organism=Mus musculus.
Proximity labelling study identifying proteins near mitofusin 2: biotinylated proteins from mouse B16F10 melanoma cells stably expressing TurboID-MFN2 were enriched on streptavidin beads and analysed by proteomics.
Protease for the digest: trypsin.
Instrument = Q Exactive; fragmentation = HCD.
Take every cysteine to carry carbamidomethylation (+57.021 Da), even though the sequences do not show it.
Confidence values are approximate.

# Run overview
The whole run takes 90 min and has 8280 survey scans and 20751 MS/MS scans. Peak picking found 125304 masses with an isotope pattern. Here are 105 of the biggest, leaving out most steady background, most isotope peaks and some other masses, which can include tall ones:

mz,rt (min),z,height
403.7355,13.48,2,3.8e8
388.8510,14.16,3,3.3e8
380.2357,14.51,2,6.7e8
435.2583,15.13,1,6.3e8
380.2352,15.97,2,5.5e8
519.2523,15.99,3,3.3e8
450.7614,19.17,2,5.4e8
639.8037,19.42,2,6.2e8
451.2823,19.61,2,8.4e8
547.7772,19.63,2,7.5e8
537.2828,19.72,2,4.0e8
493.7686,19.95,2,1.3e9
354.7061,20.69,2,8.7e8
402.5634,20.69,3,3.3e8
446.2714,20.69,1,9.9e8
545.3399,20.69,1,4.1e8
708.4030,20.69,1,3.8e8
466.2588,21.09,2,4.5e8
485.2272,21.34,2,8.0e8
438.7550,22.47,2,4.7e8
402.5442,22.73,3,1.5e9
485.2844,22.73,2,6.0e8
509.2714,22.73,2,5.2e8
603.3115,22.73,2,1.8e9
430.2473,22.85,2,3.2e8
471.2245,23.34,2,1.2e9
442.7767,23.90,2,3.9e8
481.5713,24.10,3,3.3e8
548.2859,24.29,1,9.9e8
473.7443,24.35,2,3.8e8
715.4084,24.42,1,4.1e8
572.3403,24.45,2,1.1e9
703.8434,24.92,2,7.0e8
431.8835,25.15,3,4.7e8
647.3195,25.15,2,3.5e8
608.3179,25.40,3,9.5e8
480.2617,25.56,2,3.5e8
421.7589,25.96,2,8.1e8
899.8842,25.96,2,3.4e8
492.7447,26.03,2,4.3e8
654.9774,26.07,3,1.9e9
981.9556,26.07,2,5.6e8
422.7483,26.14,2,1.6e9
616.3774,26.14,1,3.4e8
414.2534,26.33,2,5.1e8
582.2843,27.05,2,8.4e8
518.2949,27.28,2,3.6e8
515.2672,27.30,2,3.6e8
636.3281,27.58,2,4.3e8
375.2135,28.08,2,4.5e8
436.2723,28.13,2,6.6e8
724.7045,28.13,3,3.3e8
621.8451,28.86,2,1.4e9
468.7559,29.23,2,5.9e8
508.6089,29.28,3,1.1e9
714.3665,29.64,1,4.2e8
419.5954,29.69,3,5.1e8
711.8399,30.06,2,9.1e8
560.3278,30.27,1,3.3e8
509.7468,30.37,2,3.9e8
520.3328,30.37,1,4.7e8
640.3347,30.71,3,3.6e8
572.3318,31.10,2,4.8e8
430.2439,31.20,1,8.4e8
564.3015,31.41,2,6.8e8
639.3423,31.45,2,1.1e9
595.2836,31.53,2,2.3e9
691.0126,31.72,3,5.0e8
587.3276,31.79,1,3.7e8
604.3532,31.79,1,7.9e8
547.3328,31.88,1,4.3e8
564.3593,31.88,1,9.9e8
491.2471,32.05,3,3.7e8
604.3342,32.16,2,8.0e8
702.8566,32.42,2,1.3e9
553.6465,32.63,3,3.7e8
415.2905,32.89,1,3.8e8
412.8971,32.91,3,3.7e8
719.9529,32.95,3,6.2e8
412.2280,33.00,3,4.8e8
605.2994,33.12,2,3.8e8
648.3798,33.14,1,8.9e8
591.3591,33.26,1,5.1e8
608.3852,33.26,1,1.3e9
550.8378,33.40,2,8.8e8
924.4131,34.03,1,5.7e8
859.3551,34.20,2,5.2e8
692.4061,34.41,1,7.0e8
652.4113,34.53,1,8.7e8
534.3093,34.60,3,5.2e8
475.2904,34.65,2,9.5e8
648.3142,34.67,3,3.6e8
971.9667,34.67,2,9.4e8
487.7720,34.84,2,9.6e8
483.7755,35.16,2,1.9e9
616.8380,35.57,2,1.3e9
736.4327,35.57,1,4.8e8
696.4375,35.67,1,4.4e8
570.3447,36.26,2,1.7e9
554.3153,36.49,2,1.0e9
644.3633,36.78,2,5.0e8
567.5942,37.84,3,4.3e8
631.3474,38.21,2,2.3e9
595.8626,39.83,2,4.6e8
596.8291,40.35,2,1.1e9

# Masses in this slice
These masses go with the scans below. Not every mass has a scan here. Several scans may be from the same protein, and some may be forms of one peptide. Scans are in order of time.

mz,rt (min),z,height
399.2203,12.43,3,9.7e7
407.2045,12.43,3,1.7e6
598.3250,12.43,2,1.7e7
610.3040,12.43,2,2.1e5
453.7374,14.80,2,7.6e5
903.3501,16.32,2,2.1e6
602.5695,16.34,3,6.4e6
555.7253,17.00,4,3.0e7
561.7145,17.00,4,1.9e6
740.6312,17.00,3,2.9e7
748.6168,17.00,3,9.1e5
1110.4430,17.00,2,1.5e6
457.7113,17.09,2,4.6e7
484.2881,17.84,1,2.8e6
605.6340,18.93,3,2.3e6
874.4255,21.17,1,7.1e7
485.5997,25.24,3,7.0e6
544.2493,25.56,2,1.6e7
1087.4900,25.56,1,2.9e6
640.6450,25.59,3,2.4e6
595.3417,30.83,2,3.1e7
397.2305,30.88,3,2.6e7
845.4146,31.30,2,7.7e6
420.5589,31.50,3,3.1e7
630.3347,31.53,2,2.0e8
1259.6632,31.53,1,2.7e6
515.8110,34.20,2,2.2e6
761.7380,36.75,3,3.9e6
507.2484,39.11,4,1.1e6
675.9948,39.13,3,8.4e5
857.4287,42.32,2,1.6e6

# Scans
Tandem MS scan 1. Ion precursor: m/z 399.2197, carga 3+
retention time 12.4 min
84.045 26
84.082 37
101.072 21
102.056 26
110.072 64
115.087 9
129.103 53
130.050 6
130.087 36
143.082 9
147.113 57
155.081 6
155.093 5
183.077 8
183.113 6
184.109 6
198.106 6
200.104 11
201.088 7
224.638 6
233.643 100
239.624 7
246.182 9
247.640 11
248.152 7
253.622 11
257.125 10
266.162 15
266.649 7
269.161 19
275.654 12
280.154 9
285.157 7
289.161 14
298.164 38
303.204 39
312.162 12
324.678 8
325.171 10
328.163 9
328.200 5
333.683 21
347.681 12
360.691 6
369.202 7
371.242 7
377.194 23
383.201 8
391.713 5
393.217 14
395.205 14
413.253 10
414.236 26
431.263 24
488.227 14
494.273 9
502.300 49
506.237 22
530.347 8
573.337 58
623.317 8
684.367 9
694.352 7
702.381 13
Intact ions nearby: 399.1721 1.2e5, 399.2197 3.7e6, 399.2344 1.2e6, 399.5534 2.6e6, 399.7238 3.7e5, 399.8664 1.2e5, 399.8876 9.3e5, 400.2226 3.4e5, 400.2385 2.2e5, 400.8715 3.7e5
Potential peptides:
* HKEVEAAQGVK, 0.99
Source protein: Eukaryotic translation initiation factor 5B (Eif5b, Q05D44)
Matched peaks: 147.113 is y1, 246.182 is y2, 303.204 is y3, 431.263 is y4, 502.300 is y5, 573.337 is y6, 702.381 is y7, 266.162 is b2, 395.205 is b3, 198.106 is b3^2+, 494.273 is b4, 247.640 is b4^2+, 623.317 is b5, 312.162 is b5^2+, 694.352 is b6, 347.681 is b6^2+, 383.201 is b7^2+, 129.103 is y1-18, 130.087 is y1-17, 413.253 is y4-18, 414.236 is y4-17, 684.367 is y7-18, 248.152 is b2-18, 377.194 is b3-18, 393.217 is prec-18^3+, 115.087 is internal-AA-28, 143.082 is internal-AA, 183.077 is internal-EA-18, 200.104 is internal-AQ, 201.088 is internal-EA, 257.125 is internal-AQG, 285.157 is internal-QGV, 328.163 is internal-AAQG, 84.045 is imm. E-18, 84.082 is imm. K-17, 101.072 is imm. Q, 102.056 is imm. E, 110.072 is imm. H

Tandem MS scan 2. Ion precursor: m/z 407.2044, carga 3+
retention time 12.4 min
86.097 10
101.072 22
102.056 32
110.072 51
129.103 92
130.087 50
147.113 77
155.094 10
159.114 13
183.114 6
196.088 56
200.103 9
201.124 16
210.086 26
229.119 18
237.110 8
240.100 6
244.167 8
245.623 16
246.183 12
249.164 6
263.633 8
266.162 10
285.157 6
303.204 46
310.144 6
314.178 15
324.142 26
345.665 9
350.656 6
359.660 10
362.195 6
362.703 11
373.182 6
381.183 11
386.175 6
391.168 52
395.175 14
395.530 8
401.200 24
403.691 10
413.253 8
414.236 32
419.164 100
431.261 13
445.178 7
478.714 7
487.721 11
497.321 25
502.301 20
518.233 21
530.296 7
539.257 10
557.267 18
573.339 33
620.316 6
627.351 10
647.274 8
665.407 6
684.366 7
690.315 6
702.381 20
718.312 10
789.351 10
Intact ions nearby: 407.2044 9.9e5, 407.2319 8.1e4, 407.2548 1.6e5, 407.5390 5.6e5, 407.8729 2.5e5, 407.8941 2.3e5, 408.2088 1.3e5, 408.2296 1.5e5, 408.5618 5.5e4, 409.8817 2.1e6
Relative to scan 1, this peptide measures about 23.95 Da heavier. Shared peaks include scan 1's b2, y1, y2, y3, y4, y5, y6 and y7. Shifted by that mass, divided by the ion's charge: that scan's b3 to 419.164, b3^2+ to 210.086, b4 to 518.233, b5 to 647.274, b5^2+ to 324.142.
Potential peptides:
* HKEVEAAQGVK and an aluminium ion in place of three protons (+23.958 Da), position not fixed by the fragments, 0.90
Source protein: Eukaryotic translation initiation factor 5B (Eif5b, Q05D44)
Matched peaks: 147.113 is y1, 246.183 is y2, 303.204 is y3, 431.261 is y4, 502.301 is y5, 573.339 is y6, 702.381 is y7, 266.162 is b2, 419.164 is b3, 210.086 is b3^2+, 518.233 is b4, 647.274 is b5, 324.142 is b5^2+, 718.312 is b6, 359.660 is b6^2+, 789.351 is b7, 395.175 is b7^2+, 487.721 is b9^2+, 129.103 is y1-18, 130.087 is y1-17, 413.253 is y4-18, 414.236 is y4-17, 684.366 is y7-18, 350.656 is b6-18^2+, 386.175 is b7-18^2+, 478.714 is b9-18^2+, 391.168 is a3, 690.315 is a6, 401.200 is prec-18^3+, 200.103 is internal-AQ, 201.124 is internal-VE-28, 229.119 is internal-VE, 285.157 is internal-QGV, 101.072 is imm. Q, 102.056 is imm. E, 110.072 is imm. H

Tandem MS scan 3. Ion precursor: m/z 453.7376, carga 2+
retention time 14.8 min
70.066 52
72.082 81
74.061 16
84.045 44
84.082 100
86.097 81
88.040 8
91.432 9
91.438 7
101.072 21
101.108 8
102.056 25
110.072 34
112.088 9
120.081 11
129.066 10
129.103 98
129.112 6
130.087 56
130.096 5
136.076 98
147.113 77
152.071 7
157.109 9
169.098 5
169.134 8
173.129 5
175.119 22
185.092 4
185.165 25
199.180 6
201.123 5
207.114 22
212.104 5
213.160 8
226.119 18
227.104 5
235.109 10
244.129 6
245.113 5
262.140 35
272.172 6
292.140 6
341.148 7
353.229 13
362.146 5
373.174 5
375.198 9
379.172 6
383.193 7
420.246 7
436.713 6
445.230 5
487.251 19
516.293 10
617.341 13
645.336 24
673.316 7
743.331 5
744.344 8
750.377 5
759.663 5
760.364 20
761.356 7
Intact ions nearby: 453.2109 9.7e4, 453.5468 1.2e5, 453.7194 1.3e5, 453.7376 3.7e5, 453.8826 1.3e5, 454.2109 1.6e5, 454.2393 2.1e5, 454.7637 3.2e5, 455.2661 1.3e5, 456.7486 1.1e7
Potential peptides:
* RPVYEDK, 0.99
Source protein: Eukaryotic translation initiation factor 5B (Eif5b, Q05D44)
Matched peaks: 147.113 is y1, 262.140 is y2, 353.229 is b3, 516.293 is b4, 645.336 is b5, 760.364 is b6, 129.103 is y1-18, 130.087 is y1-17, 244.129 is y2-18, 245.113 is y2-17, 373.174 is y3-18, 743.331 is b6-17, 129.112 is a1, 617.341 is a5, 70.066 is imm. P, 72.082 is imm. V, 84.045 is imm. E-18, 84.082 is imm. K-17, 88.040 is imm. D, 101.108 is imm. K, 102.056 is imm. E, 112.088 is imm. R-17, 136.076 is imm. Y

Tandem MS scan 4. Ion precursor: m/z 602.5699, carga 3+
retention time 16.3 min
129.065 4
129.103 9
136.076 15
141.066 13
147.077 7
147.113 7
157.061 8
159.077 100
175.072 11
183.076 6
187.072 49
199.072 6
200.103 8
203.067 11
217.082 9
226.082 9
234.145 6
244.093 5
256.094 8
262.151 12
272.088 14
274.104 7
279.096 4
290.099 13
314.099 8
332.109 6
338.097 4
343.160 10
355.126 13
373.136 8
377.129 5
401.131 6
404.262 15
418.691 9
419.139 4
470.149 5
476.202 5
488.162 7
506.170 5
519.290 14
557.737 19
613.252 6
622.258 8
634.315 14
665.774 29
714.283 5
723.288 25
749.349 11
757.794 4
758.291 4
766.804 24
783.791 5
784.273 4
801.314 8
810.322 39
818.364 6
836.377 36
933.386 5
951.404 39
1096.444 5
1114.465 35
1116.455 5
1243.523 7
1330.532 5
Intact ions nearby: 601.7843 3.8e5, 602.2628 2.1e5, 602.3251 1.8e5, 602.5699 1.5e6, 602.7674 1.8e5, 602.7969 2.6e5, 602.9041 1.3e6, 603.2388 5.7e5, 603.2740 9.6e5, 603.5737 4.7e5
Potential peptides:
* DASSDSEYDSDDDRTK, 0.99
Source protein: Eukaryotic translation initiation factor 5B (Eif5b, Q05D44)
Matched peaks: 147.113 is y1, 404.262 is y3, 519.290 is y4, 634.315 is y5, 749.349 is y6, 836.377 is y7, 418.691 is y7^2+, 951.404 is y8, 476.202 is y8^2+, 1114.465 is y9, 557.737 is y9^2+, 622.258 is y10^2+, 1330.532 is y11, 665.774 is y11^2+, 723.288 is y12^2+, 766.804 is y13^2+, 810.322 is y14^2+, 187.072 is b2, 274.104 is b3, 129.103 is y1-18, 818.364 is y7-18, 933.386 is y8-18, 613.252 is y10-18^2+, 714.283 is y12-18^2+, 757.794 is y13-18^2+, 758.291 is y13-17^2+, 801.314 is y14-18^2+, 256.094 is b3-18, 159.077 is a2, 147.077 is internal-SS-28, 157.061 is internal-SS-18, 175.072 is internal-SS, 199.072 is internal-SE-18, 203.067 is internal-SD, 217.082 is internal-SE, 272.088 is internal-SSD-18, 279.096 is internal-YD, 290.099 is internal-SSD, 314.099 is internal-DSE-18, 332.109 is internal-DSE, 377.129 is internal-SSDS, 419.139 is internal-SDSE, 136.076 is imm. Y

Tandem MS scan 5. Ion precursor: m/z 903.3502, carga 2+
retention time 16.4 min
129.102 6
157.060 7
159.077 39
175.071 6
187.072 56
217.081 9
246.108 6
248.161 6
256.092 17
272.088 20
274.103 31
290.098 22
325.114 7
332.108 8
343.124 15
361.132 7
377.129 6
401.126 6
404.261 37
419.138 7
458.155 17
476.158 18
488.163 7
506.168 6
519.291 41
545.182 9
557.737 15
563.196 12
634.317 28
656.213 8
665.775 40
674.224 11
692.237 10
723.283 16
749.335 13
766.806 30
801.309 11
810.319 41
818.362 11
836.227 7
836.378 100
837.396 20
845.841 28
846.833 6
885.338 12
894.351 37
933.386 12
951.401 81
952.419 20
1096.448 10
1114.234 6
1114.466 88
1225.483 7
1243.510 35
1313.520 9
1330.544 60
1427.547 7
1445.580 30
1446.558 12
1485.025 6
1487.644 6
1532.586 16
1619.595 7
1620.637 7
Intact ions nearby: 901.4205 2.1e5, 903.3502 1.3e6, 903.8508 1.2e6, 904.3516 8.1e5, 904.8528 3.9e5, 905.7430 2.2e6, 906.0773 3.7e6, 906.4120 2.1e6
The same neutral mass as scan 4, in a different charge state and at about the same time. Shared peaks include that scan's y8, y9, y9^2+, y11, y11^2+, y12^2+, y13^2+ and y14^2+.
Potential peptides:
* DASSDSEYDSDDDRTK, 0.99
Source protein: Eukaryotic translation initiation factor 5B (Eif5b, Q05D44)
Matched peaks: 248.161 is y2, 404.261 is y3, 519.291 is y4, 634.317 is y5, 749.335 is y6, 836.378 is y7, 951.401 is y8, 1114.466 is y9, 557.737 is y9^2+, 1243.510 is y10, 1330.544 is y11, 665.775 is y11^2+, 1445.580 is y12, 723.283 is y12^2+, 1532.586 is y13, 766.806 is y13^2+, 810.319 is y14^2+, 845.841 is y15^2+, 187.072 is b2, 274.103 is b3, 361.132 is b4, 476.158 is b5, 563.196 is b6, 692.237 is b7, 129.102 is y1-18, 818.362 is y7-18, 933.386 is y8-18, 1096.448 is y9-18, 1313.520 is y11-17, 1427.547 is y12-18, 801.309 is y14-18^2+, 256.092 is b3-18, 343.124 is b4-18, 458.155 is b5-18, 545.182 is b6-18, 674.224 is b7-18, 159.077 is a2, 246.108 is a3, 894.351 is prec-18^2+, 157.060 is internal-SS-18, 175.071 is internal-SS, 217.081 is internal-SE, 272.088 is internal-SSD-18, 290.098 is internal-SSD, 332.108 is internal-DSE, 377.129 is internal-SSDS

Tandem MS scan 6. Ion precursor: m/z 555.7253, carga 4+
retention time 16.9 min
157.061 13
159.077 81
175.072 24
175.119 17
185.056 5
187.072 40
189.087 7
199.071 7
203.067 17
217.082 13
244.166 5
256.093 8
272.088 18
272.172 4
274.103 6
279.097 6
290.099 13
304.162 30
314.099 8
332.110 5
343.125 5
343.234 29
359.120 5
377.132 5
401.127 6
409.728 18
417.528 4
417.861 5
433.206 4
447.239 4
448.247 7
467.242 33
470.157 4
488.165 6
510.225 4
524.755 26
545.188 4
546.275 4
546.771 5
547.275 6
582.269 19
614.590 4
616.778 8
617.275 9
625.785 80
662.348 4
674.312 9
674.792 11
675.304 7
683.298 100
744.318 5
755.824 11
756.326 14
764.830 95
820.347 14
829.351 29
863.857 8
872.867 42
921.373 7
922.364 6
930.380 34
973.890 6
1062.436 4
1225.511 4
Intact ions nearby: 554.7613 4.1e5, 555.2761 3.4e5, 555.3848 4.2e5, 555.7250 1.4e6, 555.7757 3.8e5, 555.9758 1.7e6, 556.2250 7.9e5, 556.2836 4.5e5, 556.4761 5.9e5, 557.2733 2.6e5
Against scan 4, the neutral mass is about 414.18 Da heavier. Shared peaks include that scan's b2 and b3. Moved by the same mass, divided by the ion's charge: that scan's y7^2+ to 625.785 (y10^2+ here), y8^2+ to 683.298 (y11^2+ here), y9^2+ to 764.830 (y12^2+ here), y10^2+ to 829.351 (y13^2+ here), y11^2+ to 872.867 (y14^2+ here).
Potential peptides:
* DASSDSEYDSDDDRTKEER, 0.99
Source protein: Eukaryotic translation initiation factor 5B (Eif5b, Q05D44)
Matched peaks: 175.119 is y1, 304.162 is y2, 433.206 is y3, 662.348 is y5, 409.728 is y6^2+, 467.242 is y7^2+, 524.755 is y8^2+, 582.269 is y9^2+, 625.785 is y10^2+, 417.528 is y10^3+, 683.298 is y11^2+, 764.830 is y12^2+, 510.225 is y12^3+, 829.351 is y13^2+, 872.867 is y14^2+, 930.380 is y15^2+, 973.890 is y16^2+, 187.072 is b2, 274.103 is b3, 616.778 is y10-18^2+, 617.275 is y10-17^2+, 755.824 is y12-18^2+, 820.347 is y13-18^2+, 863.857 is y14-18^2+, 921.373 is y15-18^2+, 256.093 is b3-18, 343.125 is b4-18, 545.188 is b6-18, 159.077 is a2, 157.061 is internal-SS-18, 175.072 is internal-SS, 185.056 is internal-SD-18, 189.087 is internal-SE-28, 199.071 is internal-SE-18, 203.067 is internal-SD, 217.082 is internal-SE, 272.088 is internal-SSD-18, 279.097 is internal-YD, 290.099 is internal-SSD, 314.099 is internal-DSE-18, 332.110 is internal-DSE, 377.132 is internal-SSDS, 417.861 is y10^3+ isotope, 756.326 is y12-18^2+ isotope

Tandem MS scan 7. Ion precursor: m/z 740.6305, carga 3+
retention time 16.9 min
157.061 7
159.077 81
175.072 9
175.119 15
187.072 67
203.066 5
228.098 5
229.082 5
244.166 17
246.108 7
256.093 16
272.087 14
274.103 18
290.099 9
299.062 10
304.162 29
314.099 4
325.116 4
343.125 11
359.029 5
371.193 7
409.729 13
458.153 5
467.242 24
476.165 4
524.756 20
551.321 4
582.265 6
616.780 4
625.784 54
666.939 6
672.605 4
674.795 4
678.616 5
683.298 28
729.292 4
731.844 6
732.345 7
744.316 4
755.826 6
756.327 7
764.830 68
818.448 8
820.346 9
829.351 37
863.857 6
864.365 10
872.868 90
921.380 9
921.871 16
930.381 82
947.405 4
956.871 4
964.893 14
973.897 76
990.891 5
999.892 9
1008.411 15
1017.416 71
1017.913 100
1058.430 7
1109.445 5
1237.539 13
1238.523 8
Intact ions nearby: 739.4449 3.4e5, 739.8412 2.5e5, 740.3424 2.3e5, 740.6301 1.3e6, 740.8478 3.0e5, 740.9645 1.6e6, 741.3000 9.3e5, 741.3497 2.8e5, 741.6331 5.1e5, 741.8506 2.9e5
The same neutral mass as scan 6, in a different charge state and at about the same time. Recurring here: scan 6's y9^2+, y10^2+, y11^2+, y12^2+, y13^2+, y14^2+, y15^2+ and y16^2+.
Potential peptides:
* DASSDSEYDSDDDRTKEER, 0.99
Source protein: Eukaryotic translation initiation factor 5B (Eif5b, Q05D44)
Matched peaks: 175.119 is y1, 304.162 is y2, 818.448 is y6, 409.729 is y6^2+, 467.242 is y7^2+, 524.756 is y8^2+, 582.265 is y9^2+, 625.784 is y10^2+, 683.298 is y11^2+, 764.830 is y12^2+, 829.351 is y13^2+, 872.868 is y14^2+, 930.381 is y15^2+, 973.897 is y16^2+, 1017.416 is y17^2+, 187.072 is b2, 274.103 is b3, 476.165 is b5, 616.780 is y10-18^2+, 755.826 is y12-18^2+, 820.346 is y13-18^2+, 863.857 is y14-18^2+, 921.380 is y15-18^2+, 921.871 is y15-17^2+, 964.893 is y16-18^2+, 1008.411 is y17-18^2+, 256.093 is b3-18, 343.125 is b4-18, 458.153 is b5-18, 159.077 is a2, 246.108 is a3, 157.061 is internal-SS-18, 175.072 is internal-SS, 203.066 is internal-SD, 272.087 is internal-SSD-18, 290.099 is internal-SSD, 756.327 is y12-18^2+ isotope, 864.365 is y14-18^2+ isotope, 1017.913 is y17^2+ isotope

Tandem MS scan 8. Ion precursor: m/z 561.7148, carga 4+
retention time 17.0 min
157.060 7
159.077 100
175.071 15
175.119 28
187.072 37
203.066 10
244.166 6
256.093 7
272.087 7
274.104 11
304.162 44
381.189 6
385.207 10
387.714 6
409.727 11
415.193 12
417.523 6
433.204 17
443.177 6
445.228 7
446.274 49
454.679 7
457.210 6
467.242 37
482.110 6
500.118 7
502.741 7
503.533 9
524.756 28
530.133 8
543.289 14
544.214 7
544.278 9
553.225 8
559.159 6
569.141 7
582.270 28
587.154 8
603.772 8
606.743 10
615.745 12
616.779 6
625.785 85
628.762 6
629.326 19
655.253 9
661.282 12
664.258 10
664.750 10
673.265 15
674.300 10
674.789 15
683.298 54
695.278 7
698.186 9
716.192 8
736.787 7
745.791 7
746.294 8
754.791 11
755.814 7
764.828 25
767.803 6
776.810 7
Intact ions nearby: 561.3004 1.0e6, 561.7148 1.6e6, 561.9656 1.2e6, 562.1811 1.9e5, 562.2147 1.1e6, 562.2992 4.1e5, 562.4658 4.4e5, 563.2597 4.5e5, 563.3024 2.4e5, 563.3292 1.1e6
Compared with scan 6, this peptide measures about 23.96 Da heavier. Recurring here: scan 6's y6^2+, y7^2+, y8^2+, y9^2+, y10^2+, y10^3+, y11^2+ and y12^2+.
Potential peptides:
* DASSDSEYDSDDDRTKEER and an aluminium ion in place of three protons (+23.958 Da), position not fixed by the fragments, 0.90
Source protein: Eukaryotic translation initiation factor 5B (Eif5b, Q05D44)
Matched peaks: 175.119 is y1, 304.162 is y2, 433.204 is y3, 409.727 is y6^2+, 467.242 is y7^2+, 524.756 is y8^2+, 582.270 is y9^2+, 625.785 is y10^2+, 417.523 is y10^3+, 683.298 is y11^2+, 764.828 is y12^2+, 187.072 is b2, 274.104 is b3, 500.118 is b5, 587.154 is b6, 716.192 is b7, 415.193 is y3-18, 543.289 is y4-18, 544.278 is y4-17, 616.779 is y10-18^2+, 674.300 is y11-18^2+, 674.789 is y11-17^2+, 256.093 is b3-18, 482.110 is b5-18, 569.141 is b6-18, 698.186 is b7-18, 159.077 is a2, 559.159 is a6, 157.060 is internal-SS-18, 175.071 is internal-SS, 203.066 is internal-DS

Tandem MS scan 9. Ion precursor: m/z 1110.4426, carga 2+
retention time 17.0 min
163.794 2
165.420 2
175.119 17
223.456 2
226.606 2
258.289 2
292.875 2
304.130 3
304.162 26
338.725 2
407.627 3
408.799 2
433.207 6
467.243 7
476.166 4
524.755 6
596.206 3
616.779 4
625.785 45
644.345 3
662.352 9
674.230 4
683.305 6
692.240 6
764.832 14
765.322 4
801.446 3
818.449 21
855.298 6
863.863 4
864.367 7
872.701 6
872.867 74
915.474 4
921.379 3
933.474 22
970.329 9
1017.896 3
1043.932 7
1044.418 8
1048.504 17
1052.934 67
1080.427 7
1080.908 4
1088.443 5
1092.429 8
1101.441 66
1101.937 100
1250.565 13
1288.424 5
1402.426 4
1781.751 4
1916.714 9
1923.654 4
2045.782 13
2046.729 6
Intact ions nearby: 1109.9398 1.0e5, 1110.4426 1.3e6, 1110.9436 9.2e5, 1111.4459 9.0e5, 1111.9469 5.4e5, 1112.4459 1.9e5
The same neutral mass as scan 7, at another charge and at about the same time. Shared peaks include scan 7's b5, y1, y2, y6, y10^2+, y11^2+, y12^2+ and y14^2+.
Potential peptides:
* DASSDSEYDSDDDRTKEER, 0.99
Source protein: Eukaryotic translation initiation factor 5B (Eif5b, Q05D44)
Matched peaks: 175.119 is y1, 304.162 is y2, 433.207 is y3, 662.352 is y5, 818.449 is y6, 933.474 is y7, 1048.504 is y8, 1250.565 is y10, 625.785 is y10^2+, 683.305 is y11^2+, 764.832 is y12^2+, 872.867 is y14^2+, 1052.934 is y18^2+, 476.166 is b5, 692.240 is b7, 855.298 is b8, 970.329 is b9, 1402.426 is b13, 1916.714 is b17, 2045.782 is b18, 644.345 is y5-18, 915.474 is y7-18, 616.779 is y10-18^2+, 863.863 is y14-18^2+, 864.367 is y14-17^2+, 921.379 is y15-18^2+, 1043.932 is y18-18^2+, 1044.418 is y18-17^2+, 674.230 is b7-18, 1101.441 is prec-18^2+, 1101.937 is prec-17^2+

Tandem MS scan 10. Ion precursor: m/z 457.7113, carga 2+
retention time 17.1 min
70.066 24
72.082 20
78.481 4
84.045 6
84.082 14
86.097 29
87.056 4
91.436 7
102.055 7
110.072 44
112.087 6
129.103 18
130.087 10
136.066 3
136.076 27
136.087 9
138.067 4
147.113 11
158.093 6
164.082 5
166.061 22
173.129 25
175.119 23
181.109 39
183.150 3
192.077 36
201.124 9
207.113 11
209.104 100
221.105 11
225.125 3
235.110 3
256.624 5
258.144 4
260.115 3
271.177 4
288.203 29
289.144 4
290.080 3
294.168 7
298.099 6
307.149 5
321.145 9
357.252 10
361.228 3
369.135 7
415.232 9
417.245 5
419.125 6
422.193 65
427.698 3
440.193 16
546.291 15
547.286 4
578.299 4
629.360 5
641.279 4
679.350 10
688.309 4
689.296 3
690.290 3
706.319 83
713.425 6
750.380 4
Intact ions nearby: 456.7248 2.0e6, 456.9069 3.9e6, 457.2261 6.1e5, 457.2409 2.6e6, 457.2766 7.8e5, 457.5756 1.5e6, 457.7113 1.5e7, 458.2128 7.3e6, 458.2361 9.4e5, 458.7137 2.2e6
Potential peptides:
* AHCEELR, 0.99
Source protein: Eukaryotic translation initiation factor 5B (Eif5b, Q05D44)
Matched peaks: 175.119 is y1, 288.203 is y2, 417.245 is y3, 546.291 is y4, 706.319 is y5, 422.193 is y6^2+, 209.104 is b2, 369.135 is b3, 158.093 is y1-17, 271.177 is y2-17, 688.309 is y5-18, 689.296 is y5-17, 181.109 is a2, 290.080 is internal-CE, 298.099 is internal-HC, 419.125 is internal-CEE, 84.045 is imm. E-18, 86.097 is imm. L/I, 102.055 is imm. E, 110.072 is imm. H, 112.087 is imm. R-17

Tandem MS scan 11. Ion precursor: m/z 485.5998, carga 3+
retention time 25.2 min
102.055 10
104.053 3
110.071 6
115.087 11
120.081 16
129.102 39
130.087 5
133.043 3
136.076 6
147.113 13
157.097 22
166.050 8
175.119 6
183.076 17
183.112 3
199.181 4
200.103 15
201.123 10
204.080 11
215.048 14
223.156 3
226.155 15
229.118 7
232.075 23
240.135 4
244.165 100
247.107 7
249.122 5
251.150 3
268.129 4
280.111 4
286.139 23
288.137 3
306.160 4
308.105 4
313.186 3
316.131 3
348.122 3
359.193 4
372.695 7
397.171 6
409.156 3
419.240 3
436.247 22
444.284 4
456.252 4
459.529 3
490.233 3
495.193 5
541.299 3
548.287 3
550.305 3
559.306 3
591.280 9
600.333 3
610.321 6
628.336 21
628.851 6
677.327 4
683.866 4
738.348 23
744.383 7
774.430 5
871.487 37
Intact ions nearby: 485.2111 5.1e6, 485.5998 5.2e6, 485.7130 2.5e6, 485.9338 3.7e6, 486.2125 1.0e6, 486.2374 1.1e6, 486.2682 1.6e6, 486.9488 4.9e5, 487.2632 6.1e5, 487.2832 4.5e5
Potential peptides:
* AQGVEVPSKDSLPK, 0.99
Source protein: Eukaryotic translation initiation factor 5B (Eif5b, Q05D44)
Matched peaks: 147.113 is y1, 244.165 is y2, 444.284 is y4, 559.306 is y5, 774.430 is y7, 871.487 is y8, 436.247 is y8^2+, 550.305 is y10^2+, 200.103 is b2, 129.102 is y1-18, 130.087 is y1-17, 226.155 is y2-18, 541.299 is y5-18, 683.866 is y13-17^2+, 183.076 is b2-17, 268.129 is internal-GVE-18, 286.139 is internal-GVE, 313.186 is internal-PSK, 102.055 is imm. E

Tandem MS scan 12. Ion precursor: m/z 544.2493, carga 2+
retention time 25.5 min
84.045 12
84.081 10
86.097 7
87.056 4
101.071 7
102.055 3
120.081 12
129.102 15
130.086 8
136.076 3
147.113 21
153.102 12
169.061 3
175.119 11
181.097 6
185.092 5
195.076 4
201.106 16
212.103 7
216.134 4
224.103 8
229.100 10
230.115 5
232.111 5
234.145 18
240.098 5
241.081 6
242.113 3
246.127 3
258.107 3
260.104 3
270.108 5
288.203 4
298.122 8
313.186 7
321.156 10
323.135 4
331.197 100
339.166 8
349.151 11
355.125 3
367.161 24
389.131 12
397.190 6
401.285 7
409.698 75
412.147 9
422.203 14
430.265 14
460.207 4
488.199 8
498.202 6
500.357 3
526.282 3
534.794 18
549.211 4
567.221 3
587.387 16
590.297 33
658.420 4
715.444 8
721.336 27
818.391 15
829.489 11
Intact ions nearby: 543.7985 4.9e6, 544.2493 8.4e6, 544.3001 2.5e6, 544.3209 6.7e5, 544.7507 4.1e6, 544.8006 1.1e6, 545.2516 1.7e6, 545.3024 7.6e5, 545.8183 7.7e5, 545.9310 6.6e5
Potential peptides:
* [Gln->pyro-Glu]-QGTPMCVPSK, 0.99
Source protein: Eukaryotic translation initiation factor 5B (Eif5b, Q05D44)
Matched peaks: 147.113 is y1, 234.145 is y2, 331.197 is y3, 430.265 is y4, 590.297 is y5, 721.336 is y6, 818.391 is y7, 409.698 is y7^2+, 169.061 is b2, 270.108 is b3, 367.161 is b4, 498.202 is b5, 129.102 is y1-18, 130.086 is y1-17, 216.134 is y2-18, 313.186 is y3-18, 349.151 is b4-18, 84.045 is a1, 242.113 is a3, 339.166 is a4, 185.092 is internal-PS, 201.106 is internal-PM-28, 229.100 is internal-PM, 232.111 is internal-CV-28, 260.104 is internal-CV, 389.131 is internal-PMC, 488.199 is internal-PMCV, 84.081 is imm. K-17, 101.071 is imm. Q

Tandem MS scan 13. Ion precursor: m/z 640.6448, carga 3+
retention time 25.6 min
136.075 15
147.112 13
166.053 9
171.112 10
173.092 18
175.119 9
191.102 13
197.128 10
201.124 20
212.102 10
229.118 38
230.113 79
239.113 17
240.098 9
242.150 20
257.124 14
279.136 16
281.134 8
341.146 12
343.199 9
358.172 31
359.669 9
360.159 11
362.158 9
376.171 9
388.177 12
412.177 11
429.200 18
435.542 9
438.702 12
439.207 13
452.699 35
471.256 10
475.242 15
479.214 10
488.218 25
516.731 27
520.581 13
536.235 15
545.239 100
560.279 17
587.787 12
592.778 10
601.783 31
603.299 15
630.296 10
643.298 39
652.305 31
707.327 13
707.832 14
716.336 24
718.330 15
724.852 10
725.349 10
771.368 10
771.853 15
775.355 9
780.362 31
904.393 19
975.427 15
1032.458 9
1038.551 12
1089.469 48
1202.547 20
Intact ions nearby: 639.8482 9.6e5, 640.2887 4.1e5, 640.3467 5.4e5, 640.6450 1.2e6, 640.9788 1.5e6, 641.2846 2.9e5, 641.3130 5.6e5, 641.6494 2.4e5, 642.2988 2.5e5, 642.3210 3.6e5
Potential peptides:
* HTHVQDGEAGGITQQIGAT, 0.99
Source protein: Eukaryotic translation initiation factor 5B (Eif5b, Q05D44)
Matched peaks: 191.102 is y2, 239.113 is b2, 376.171 is b3, 475.242 is b4, 603.299 is b5, 718.330 is b6, 359.669 is b6^2+, 775.355 is b7, 388.177 is b7^2+, 904.393 is b8, 452.699 is b8^2+, 975.427 is b9, 488.218 is b9^2+, 1032.458 is b10, 516.731 is b10^2+, 1089.469 is b11, 545.239 is b11^2+, 1202.547 is b12, 601.783 is b12^2+, 652.305 is b13^2+, 716.336 is b14^2+, 780.362 is b15^2+, 173.092 is y2-18, 230.113 is y3-18, 343.199 is y4-18, 471.256 is y5-18, 229.118 is b4-18^2+, 479.214 is b9-18^2+, 536.235 is b11-18^2+, 592.778 is b12-18^2+, 643.298 is b13-18^2+, 707.327 is b14-18^2+, 707.832 is b14-17^2+, 771.368 is b15-18^2+, 771.853 is b15-17^2+, 171.112 is internal-GI, 242.150 is internal-QI, 257.124 is internal-QQ, 358.172 is internal-TQQ

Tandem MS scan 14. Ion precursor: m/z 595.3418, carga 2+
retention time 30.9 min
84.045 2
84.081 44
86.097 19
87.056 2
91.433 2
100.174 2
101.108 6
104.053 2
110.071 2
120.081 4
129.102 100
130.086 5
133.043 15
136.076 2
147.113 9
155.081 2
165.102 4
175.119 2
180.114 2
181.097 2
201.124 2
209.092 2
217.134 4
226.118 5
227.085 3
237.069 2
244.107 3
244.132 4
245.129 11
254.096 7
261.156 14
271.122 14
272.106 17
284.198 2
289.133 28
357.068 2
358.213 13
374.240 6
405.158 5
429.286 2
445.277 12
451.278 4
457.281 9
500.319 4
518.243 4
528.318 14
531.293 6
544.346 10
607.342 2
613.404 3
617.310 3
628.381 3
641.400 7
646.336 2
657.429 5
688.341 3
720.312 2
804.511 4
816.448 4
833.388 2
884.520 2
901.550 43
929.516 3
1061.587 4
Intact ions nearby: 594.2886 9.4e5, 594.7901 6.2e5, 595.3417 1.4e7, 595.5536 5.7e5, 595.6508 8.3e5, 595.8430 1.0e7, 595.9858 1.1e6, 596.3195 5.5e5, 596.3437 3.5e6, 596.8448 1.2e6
Potential peptides:
* KCPFIVALNK, 0.99
Source protein: Eukaryotic translation initiation factor 5B (Eif5b, Q05D44)
Matched peaks: 147.113 is y1, 261.156 is y2, 374.240 is y3, 445.277 is y4, 544.346 is y5, 657.429 is y6, 901.550 is y8, 451.278 is y8^2+, 1061.587 is y9, 531.293 is y9^2+, 289.133 is b2, 646.336 is b5, 816.448 is b7, 129.102 is y1-18, 130.086 is y1-17, 244.132 is y2-17, 884.520 is y8-17, 271.122 is b2-18, 272.106 is b2-17, 101.108 is a1, 217.134 is internal-PF-28, 245.129 is internal-PF, 284.198 is internal-IVA, 358.213 is internal-PFI, 405.158 is internal-CPF, 457.281 is internal-PFIV, 518.243 is internal-CPFI, 528.318 is internal-PFIVA, 641.400 is internal-PFIVAL, 84.081 is imm. K-17, 86.097 is imm. L/I, 87.056 is imm. N, 120.081 is imm. F, 133.043 is imm. C(cam)

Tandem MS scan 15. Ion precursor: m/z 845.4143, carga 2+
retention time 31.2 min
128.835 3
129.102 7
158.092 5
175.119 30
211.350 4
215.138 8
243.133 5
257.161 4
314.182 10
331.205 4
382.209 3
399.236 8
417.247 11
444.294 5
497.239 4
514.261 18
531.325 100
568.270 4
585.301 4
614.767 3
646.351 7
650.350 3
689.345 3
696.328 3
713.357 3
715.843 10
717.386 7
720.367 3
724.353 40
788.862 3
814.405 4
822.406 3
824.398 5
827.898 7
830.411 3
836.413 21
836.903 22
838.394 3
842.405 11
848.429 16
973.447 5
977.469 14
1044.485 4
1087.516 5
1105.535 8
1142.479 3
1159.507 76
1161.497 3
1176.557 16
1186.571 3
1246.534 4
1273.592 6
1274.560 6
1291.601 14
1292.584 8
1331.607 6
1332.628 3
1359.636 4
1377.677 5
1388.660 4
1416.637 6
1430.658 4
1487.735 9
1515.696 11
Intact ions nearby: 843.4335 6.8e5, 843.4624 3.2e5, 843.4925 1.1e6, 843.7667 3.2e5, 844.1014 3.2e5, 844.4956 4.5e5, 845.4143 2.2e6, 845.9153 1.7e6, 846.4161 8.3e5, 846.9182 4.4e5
Potential peptides:
* IERDAQEMADSLGVR, 0.99
Source protein: Eukaryotic translation initiation factor 5B (Eif5b, Q05D44)
Matched peaks: 175.119 is y1, 331.205 is y3, 444.294 is y4, 531.325 is y5, 646.351 is y6, 717.386 is y7, 848.429 is y8, 977.469 is y9, 1105.535 is y10, 1176.557 is y11, 1291.601 is y12, 724.353 is y13^2+, 788.862 is y14^2+, 243.133 is b2, 399.236 is b3, 514.261 is b4, 585.301 is b5, 713.357 is b6, 842.405 is b7, 973.447 is b8, 1044.485 is b9, 1159.507 is b10, 1246.534 is b11, 1359.636 is b12, 1416.637 is b13, 1515.696 is b14, 158.092 is y1-17, 257.161 is y2-17, 314.182 is y3-17, 830.411 is y8-18, 1087.516 is y10-18, 1273.592 is y12-18, 1274.560 is y12-17, 1430.658 is y13-17, 715.843 is y13-17^2+, 382.209 is b3-17, 497.239 is b4-17, 568.270 is b5-17, 696.328 is b6-17, 824.398 is b7-18, 1142.479 is b10-17, 614.767 is b11-18^2+, 215.138 is a2, 814.405 is a7, 836.413 is prec-18^2+, 836.903 is prec-17^2+

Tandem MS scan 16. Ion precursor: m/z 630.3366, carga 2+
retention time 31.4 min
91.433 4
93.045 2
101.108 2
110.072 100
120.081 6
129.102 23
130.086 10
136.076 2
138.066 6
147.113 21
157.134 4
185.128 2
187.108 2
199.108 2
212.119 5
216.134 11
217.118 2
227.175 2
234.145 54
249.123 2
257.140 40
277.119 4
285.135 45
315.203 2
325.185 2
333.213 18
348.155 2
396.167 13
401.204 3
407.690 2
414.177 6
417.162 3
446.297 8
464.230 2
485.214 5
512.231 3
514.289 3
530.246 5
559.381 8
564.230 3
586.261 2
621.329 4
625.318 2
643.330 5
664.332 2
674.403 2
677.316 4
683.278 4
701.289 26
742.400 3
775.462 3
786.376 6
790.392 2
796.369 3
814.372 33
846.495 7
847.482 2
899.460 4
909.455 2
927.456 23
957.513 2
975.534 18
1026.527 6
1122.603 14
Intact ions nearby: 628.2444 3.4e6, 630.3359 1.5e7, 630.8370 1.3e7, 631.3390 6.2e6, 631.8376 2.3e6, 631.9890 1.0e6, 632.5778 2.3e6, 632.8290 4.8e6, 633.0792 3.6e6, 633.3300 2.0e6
Potential peptides:
* HFEATDILVSK, 0.99
Source protein: Eukaryotic translation initiation factor 5B (Eif5b, Q05D44)
Matched peaks: 147.113 is y1, 234.145 is y2, 333.213 is y3, 446.297 is y4, 559.381 is y5, 674.403 is y6, 775.462 is y7, 846.495 is y8, 975.534 is y9, 1122.603 is y10, 285.135 is b2, 414.177 is b3, 485.214 is b4, 586.261 is b5, 701.289 is b6, 814.372 is b7, 407.690 is b7^2+, 927.456 is b8, 464.230 is b8^2+, 1026.527 is b9, 129.102 is y1-18, 130.086 is y1-17, 216.134 is y2-18, 217.118 is y2-17, 315.203 is y3-18, 396.167 is b3-18, 683.278 is b6-18, 796.369 is b7-18, 257.140 is a2, 786.376 is a7, 899.460 is a8, 621.329 is prec-18^2+, 187.108 is internal-VS, 227.175 is internal-IL, 249.123 is internal-FE-28, 277.119 is internal-FE, 348.155 is internal-FEA, 401.204 is internal-ATDI, 417.162 is internal-EATD, 101.108 is imm. K, 110.072 is imm. H, 120.081 is imm. F

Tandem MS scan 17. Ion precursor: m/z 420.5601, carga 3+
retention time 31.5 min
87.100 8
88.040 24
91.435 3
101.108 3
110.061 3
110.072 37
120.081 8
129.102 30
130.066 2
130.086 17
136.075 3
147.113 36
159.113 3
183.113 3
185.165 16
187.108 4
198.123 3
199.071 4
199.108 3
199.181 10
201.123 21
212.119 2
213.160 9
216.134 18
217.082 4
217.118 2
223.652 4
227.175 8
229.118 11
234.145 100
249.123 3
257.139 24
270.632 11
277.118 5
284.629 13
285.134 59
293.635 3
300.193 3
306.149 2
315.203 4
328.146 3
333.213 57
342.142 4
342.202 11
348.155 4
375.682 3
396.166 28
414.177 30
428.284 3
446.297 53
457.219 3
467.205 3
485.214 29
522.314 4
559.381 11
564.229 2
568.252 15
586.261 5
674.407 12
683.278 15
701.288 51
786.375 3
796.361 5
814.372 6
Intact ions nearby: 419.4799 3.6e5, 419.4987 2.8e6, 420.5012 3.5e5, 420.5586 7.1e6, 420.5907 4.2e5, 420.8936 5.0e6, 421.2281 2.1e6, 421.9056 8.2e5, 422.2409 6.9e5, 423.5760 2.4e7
The same neutral mass as scan 16, in a different charge state and at about the same time. Shared peaks include that scan's b6, b7, y1, y2, y3, y4, y5 and y6.
Potential peptides:
* HFEATDILVSK, 0.99
Source protein: Eukaryotic translation initiation factor 5B (Eif5b, Q05D44)
Matched peaks: 147.113 is y1, 234.145 is y2, 333.213 is y3, 446.297 is y4, 223.652 is y4^2+, 559.381 is y5, 674.407 is y6, 285.134 is b2, 414.177 is b3, 485.214 is b4, 586.261 is b5, 293.635 is b5^2+, 701.288 is b6, 814.372 is b7, 129.102 is y1-18, 130.086 is y1-17, 216.134 is y2-18, 217.118 is y2-17, 315.203 is y3-18, 428.284 is y4-18, 396.166 is b3-18, 467.205 is b4-18, 568.252 is b5-18, 284.629 is b5-18^2+, 683.278 is b6-18, 342.142 is b6-18^2+, 796.361 is b7-18, 257.139 is a2, 457.219 is a4, 786.375 is a7, 159.113 is internal-VS-28, 185.165 is internal-LV-28, 187.108 is internal-VS, 199.071 is internal-TD-18, 199.181 is internal-IL-28, 201.123 is internal-DI-28, 213.160 is internal-LV, 217.082 is internal-TD, 227.175 is internal-IL, 229.118 is internal-DI, 249.123 is internal-FE-28, 277.118 is internal-FE, 300.193 is internal-LVS, 342.202 is internal-DIL, 348.155 is internal-FEA, 88.040 is imm. D, 101.108 is imm. K, 110.072 is imm. H, 120.081 is imm. F

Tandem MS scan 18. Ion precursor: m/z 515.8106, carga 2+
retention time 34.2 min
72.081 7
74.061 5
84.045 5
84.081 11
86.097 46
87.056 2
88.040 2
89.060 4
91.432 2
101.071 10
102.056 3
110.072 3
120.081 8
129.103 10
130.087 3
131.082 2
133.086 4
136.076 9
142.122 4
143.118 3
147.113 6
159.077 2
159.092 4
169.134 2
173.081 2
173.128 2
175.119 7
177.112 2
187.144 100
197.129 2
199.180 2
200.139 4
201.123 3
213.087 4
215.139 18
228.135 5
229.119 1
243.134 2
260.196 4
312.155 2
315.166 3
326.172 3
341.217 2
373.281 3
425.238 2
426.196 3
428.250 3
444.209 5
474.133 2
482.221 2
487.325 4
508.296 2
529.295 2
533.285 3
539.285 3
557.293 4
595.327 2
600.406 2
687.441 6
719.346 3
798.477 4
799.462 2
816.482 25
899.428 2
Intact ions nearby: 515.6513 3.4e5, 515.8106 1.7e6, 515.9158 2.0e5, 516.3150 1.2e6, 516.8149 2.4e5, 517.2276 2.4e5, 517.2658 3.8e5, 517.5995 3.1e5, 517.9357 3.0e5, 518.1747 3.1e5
Potential peptides:
* TIESINILK, 0.99
Source protein: Eukaryotic translation initiation factor 5B (Eif5b, Q05D44)
Matched peaks: 147.113 is y1, 260.196 is y2, 373.281 is y3, 487.325 is y4, 600.406 is y5, 687.441 is y6, 816.482 is y7, 215.139 is b2, 129.103 is y1-18, 130.087 is y1-17, 798.477 is y7-18, 799.462 is y7-17, 197.129 is b2-18, 326.172 is b3-18, 74.061 is a1, 187.144 is a2, 173.128 is internal-SI-28, 200.139 is internal-IN-28, 201.123 is internal-SI, 228.135 is internal-IN, 243.134 is internal-IE, 315.166 is internal-SIN, 341.217 is internal-INI, 428.250 is internal-SINI, 444.209 is internal-ESIN, 84.045 is imm. E-18, 84.081 is imm. K-17, 86.097 is imm. L/I, 87.056 is imm. N, 102.056 is imm. E

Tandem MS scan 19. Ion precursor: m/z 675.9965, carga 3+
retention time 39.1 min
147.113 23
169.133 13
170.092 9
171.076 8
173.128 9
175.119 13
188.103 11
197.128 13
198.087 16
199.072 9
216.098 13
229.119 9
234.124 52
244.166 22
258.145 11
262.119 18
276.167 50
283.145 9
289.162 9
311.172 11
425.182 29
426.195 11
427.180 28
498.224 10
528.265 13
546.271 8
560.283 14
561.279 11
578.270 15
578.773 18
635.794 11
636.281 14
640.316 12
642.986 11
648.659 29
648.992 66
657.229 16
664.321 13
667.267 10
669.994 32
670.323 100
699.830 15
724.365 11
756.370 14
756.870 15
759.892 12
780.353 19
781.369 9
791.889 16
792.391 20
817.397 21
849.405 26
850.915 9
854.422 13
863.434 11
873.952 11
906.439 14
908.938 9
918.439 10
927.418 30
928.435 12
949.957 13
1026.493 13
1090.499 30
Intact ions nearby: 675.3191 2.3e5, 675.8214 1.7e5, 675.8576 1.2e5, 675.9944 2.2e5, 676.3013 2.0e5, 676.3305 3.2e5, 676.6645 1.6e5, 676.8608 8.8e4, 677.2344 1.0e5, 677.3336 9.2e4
Potential peptides:
* QSIDALKDWFRDEM[Oxidation]QK, 0.90
Source protein: Eukaryotic translation initiation factor 5B (Eif5b, Q05D44)
Matched peaks: 147.113 is y1, 578.270 is y8^2+, 699.830 is y10^2+, 756.370 is y11^2+, 791.889 is y12^2+, 849.405 is y13^2+, 216.098 is b2, 258.145 is y2-17, 546.271 is y8-64^2+, 759.892 is y12-64^2+, 198.087 is b2-18, 199.072 is b2-17, 311.172 is b3-18, 426.195 is b4-18, 427.180 is b4-17, 498.224 is b5-17, 854.422 is b8-17, 188.103 is a2, 669.994 is prec-18^3+, 670.323 is prec-17^3+, 578.773 is y8^2+ isotope, 756.870 is y11^2+ isotope, 792.391 is y12^2+ isotope

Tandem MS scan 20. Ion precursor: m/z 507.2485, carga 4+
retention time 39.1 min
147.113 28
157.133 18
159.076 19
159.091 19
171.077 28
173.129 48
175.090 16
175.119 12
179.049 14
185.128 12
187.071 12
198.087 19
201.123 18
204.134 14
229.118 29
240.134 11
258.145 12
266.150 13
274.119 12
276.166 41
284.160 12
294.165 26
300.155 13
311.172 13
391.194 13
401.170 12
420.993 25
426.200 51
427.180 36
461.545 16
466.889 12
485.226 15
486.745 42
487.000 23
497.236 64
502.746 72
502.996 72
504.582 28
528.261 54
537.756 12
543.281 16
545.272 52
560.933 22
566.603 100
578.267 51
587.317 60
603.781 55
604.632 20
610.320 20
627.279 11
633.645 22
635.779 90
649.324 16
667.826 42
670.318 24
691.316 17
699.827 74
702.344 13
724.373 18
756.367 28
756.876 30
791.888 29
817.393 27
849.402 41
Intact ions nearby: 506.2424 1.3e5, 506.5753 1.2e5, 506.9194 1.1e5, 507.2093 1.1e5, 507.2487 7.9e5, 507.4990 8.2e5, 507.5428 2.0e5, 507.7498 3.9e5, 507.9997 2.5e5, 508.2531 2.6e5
The same neutral mass as scan 19, at another charge and at about the same time. Shared peaks include that scan's y1, y8^2+, y10^2+, y11^2+, y12^2+ and y13^2+.
Potential peptides:
* QSIDALKDWFRDEM[Oxidation]QK, 0.99
Source protein: Eukaryotic translation initiation factor 5B (Eif5b, Q05D44)
Matched peaks: 147.113 is y1, 485.226 is y7^2+, 578.267 is y8^2+, 635.779 is y9^2+, 699.827 is y10^2+, 466.889 is y10^3+, 756.367 is y11^2+, 504.582 is y11^3+, 791.888 is y12^2+, 528.261 is y12^3+, 849.402 is y13^2+, 566.603 is y13^3+, 258.145 is y2-17, 603.781 is y9-64^2+, 667.826 is y10-64^2+, 691.316 is y10-17^2+, 724.373 is y11-64^2+, 198.087 is b2-18, 311.172 is b3-18, 426.200 is b4-18, 427.180 is b4-17, 497.236 is b5-18, 610.320 is b6-18, 502.746 is prec-18^4+, 502.996 is prec-17^4+, 157.133 is internal-AL-28, 159.076 is internal-DA-28, 173.129 is internal-SI-28, 185.128 is internal-AL, 187.071 is internal-DA, 201.123 is internal-SI, 229.118 is internal-ID, 300.155 is internal-IDA, 159.091 is imm. W

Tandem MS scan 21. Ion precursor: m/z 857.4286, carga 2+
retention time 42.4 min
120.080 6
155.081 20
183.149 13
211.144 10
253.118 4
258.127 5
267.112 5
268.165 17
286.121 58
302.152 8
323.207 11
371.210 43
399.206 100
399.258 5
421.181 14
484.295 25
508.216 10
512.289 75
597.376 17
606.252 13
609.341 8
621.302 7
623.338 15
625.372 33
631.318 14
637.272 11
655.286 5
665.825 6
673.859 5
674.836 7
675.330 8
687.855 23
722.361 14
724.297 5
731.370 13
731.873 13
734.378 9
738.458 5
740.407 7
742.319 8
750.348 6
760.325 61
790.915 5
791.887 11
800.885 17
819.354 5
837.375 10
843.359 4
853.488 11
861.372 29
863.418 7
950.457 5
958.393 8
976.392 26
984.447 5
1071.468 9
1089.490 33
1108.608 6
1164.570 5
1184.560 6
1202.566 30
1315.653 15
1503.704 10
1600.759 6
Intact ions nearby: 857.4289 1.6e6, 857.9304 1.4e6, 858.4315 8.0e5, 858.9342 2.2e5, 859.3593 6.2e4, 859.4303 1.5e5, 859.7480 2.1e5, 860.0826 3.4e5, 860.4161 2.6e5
Potential peptides:
* IPGMLIIDTPGHESFS, 0.99
Source protein: Eukaryotic translation initiation factor 5B (Eif5b, Q05D44)
Matched peaks: 253.118 is y2, 606.252 is y5, 760.325 is y7, 861.372 is y8, 976.392 is y9, 1089.490 is y10, 1202.566 is y11, 1315.653 is y12, 1503.704 is y14, 1600.759 is y15, 800.885 is y15^2+, 211.144 is b2, 268.165 is b3, 399.206 is b4, 512.289 is b5, 625.372 is b6, 738.458 is b7, 853.488 is b8, 1108.608 is b11, 623.338 is b12^2+, 687.855 is b13^2+, 731.370 is b14^2+, 742.319 is y7-18, 843.359 is y8-18, 958.393 is y9-18, 1071.468 is y10-18, 1184.560 is y11-18, 791.887 is y15-18^2+, 722.361 is b14-18^2+, 183.149 is a2, 371.210 is a4, 484.295 is a5, 597.376 is a6, 155.081 is internal-PG, 286.121 is internal-PGM, 302.152 is internal-GML, 421.181 is internal-PGHE, 508.216 is internal-PGHES, 655.286 is internal-PGHESF, 120.080 is imm. F, 731.873 is b14^2+ isotope

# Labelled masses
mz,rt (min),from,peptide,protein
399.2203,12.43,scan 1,HKEVEAAQGVK,Eif5b
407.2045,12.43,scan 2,"HKEVEAAQGVK plus an aluminium ion in place of three protons (+23.958 Da), site not determined",Eif5b
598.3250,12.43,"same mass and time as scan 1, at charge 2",HKEVEAAQGVK,Eif5b
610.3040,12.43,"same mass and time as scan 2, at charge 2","HKEVEAAQGVK, carrying an aluminium ion in place of three protons (+23.958 Da) at an undetermined site",Eif5b
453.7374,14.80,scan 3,RPVYEDK,Eif5b
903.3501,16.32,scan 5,DASSDSEYDSDDDRTK,Eif5b
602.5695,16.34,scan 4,DASSDSEYDSDDDRTK,Eif5b
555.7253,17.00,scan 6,DASSDSEYDSDDDRTKEER,Eif5b
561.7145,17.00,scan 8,DASSDSEYDSDDDRTKEER + an aluminium ion in place of three protons (+23.958 Da) (site open),Eif5b
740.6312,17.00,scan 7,DASSDSEYDSDDDRTKEER,Eif5b
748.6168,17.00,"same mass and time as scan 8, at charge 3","DASSDSEYDSDDDRTKEER and an aluminium ion in place of three protons (+23.958 Da), position not fixed by the fragments",Eif5b
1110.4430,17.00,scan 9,DASSDSEYDSDDDRTKEER,Eif5b
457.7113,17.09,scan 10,AHCEELR,Eif5b
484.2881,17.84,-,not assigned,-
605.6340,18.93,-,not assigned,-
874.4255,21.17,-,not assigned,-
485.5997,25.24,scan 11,AQGVEVPSKDSLPK,Eif5b
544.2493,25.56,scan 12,[Gln->pyro-Glu]-QGTPMCVPSK,Eif5b
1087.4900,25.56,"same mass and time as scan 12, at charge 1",[Gln->pyro-Glu]-QGTPMCVPSK,Eif5b
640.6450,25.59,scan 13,HTHVQDGEAGGITQQIGAT,Eif5b
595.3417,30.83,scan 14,KCPFIVALNK,Eif5b
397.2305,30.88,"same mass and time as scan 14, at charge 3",KCPFIVALNK,Eif5b
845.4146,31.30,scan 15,IERDAQEMADSLGVR,Eif5b
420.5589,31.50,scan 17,HFEATDILVSK,Eif5b
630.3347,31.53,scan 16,HFEATDILVSK,Eif5b
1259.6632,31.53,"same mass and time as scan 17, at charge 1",HFEATDILVSK,Eif5b
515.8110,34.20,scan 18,TIESINILK,Eif5b
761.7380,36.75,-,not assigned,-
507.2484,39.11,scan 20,QSIDALKDWFRDEM[Oxidation]QK,Eif5b
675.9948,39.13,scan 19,QSIDALKDWFRDEM[Oxidation]QK,Eif5b
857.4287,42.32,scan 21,IPGMLIIDTPGHESFS,Eif5b

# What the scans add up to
- Scans 1, 2, 3, 4, 5, 6, 7, 8, 9, 10, 11, 12, 13, 14, 15, 16, 17, 18, 19, 20 and 21: 14 peptides of Eukaryotic translation initiation factor 5B (Eif5b, Q05D44). These scans cover residues 427-440, 442-448, 582-600, 649-667, 691-706, 733-741, 744-753, 847-853, 918-928, 1037-1051, 1117-1126, 1171-1181 and 1185-1200 of its 1216 residues.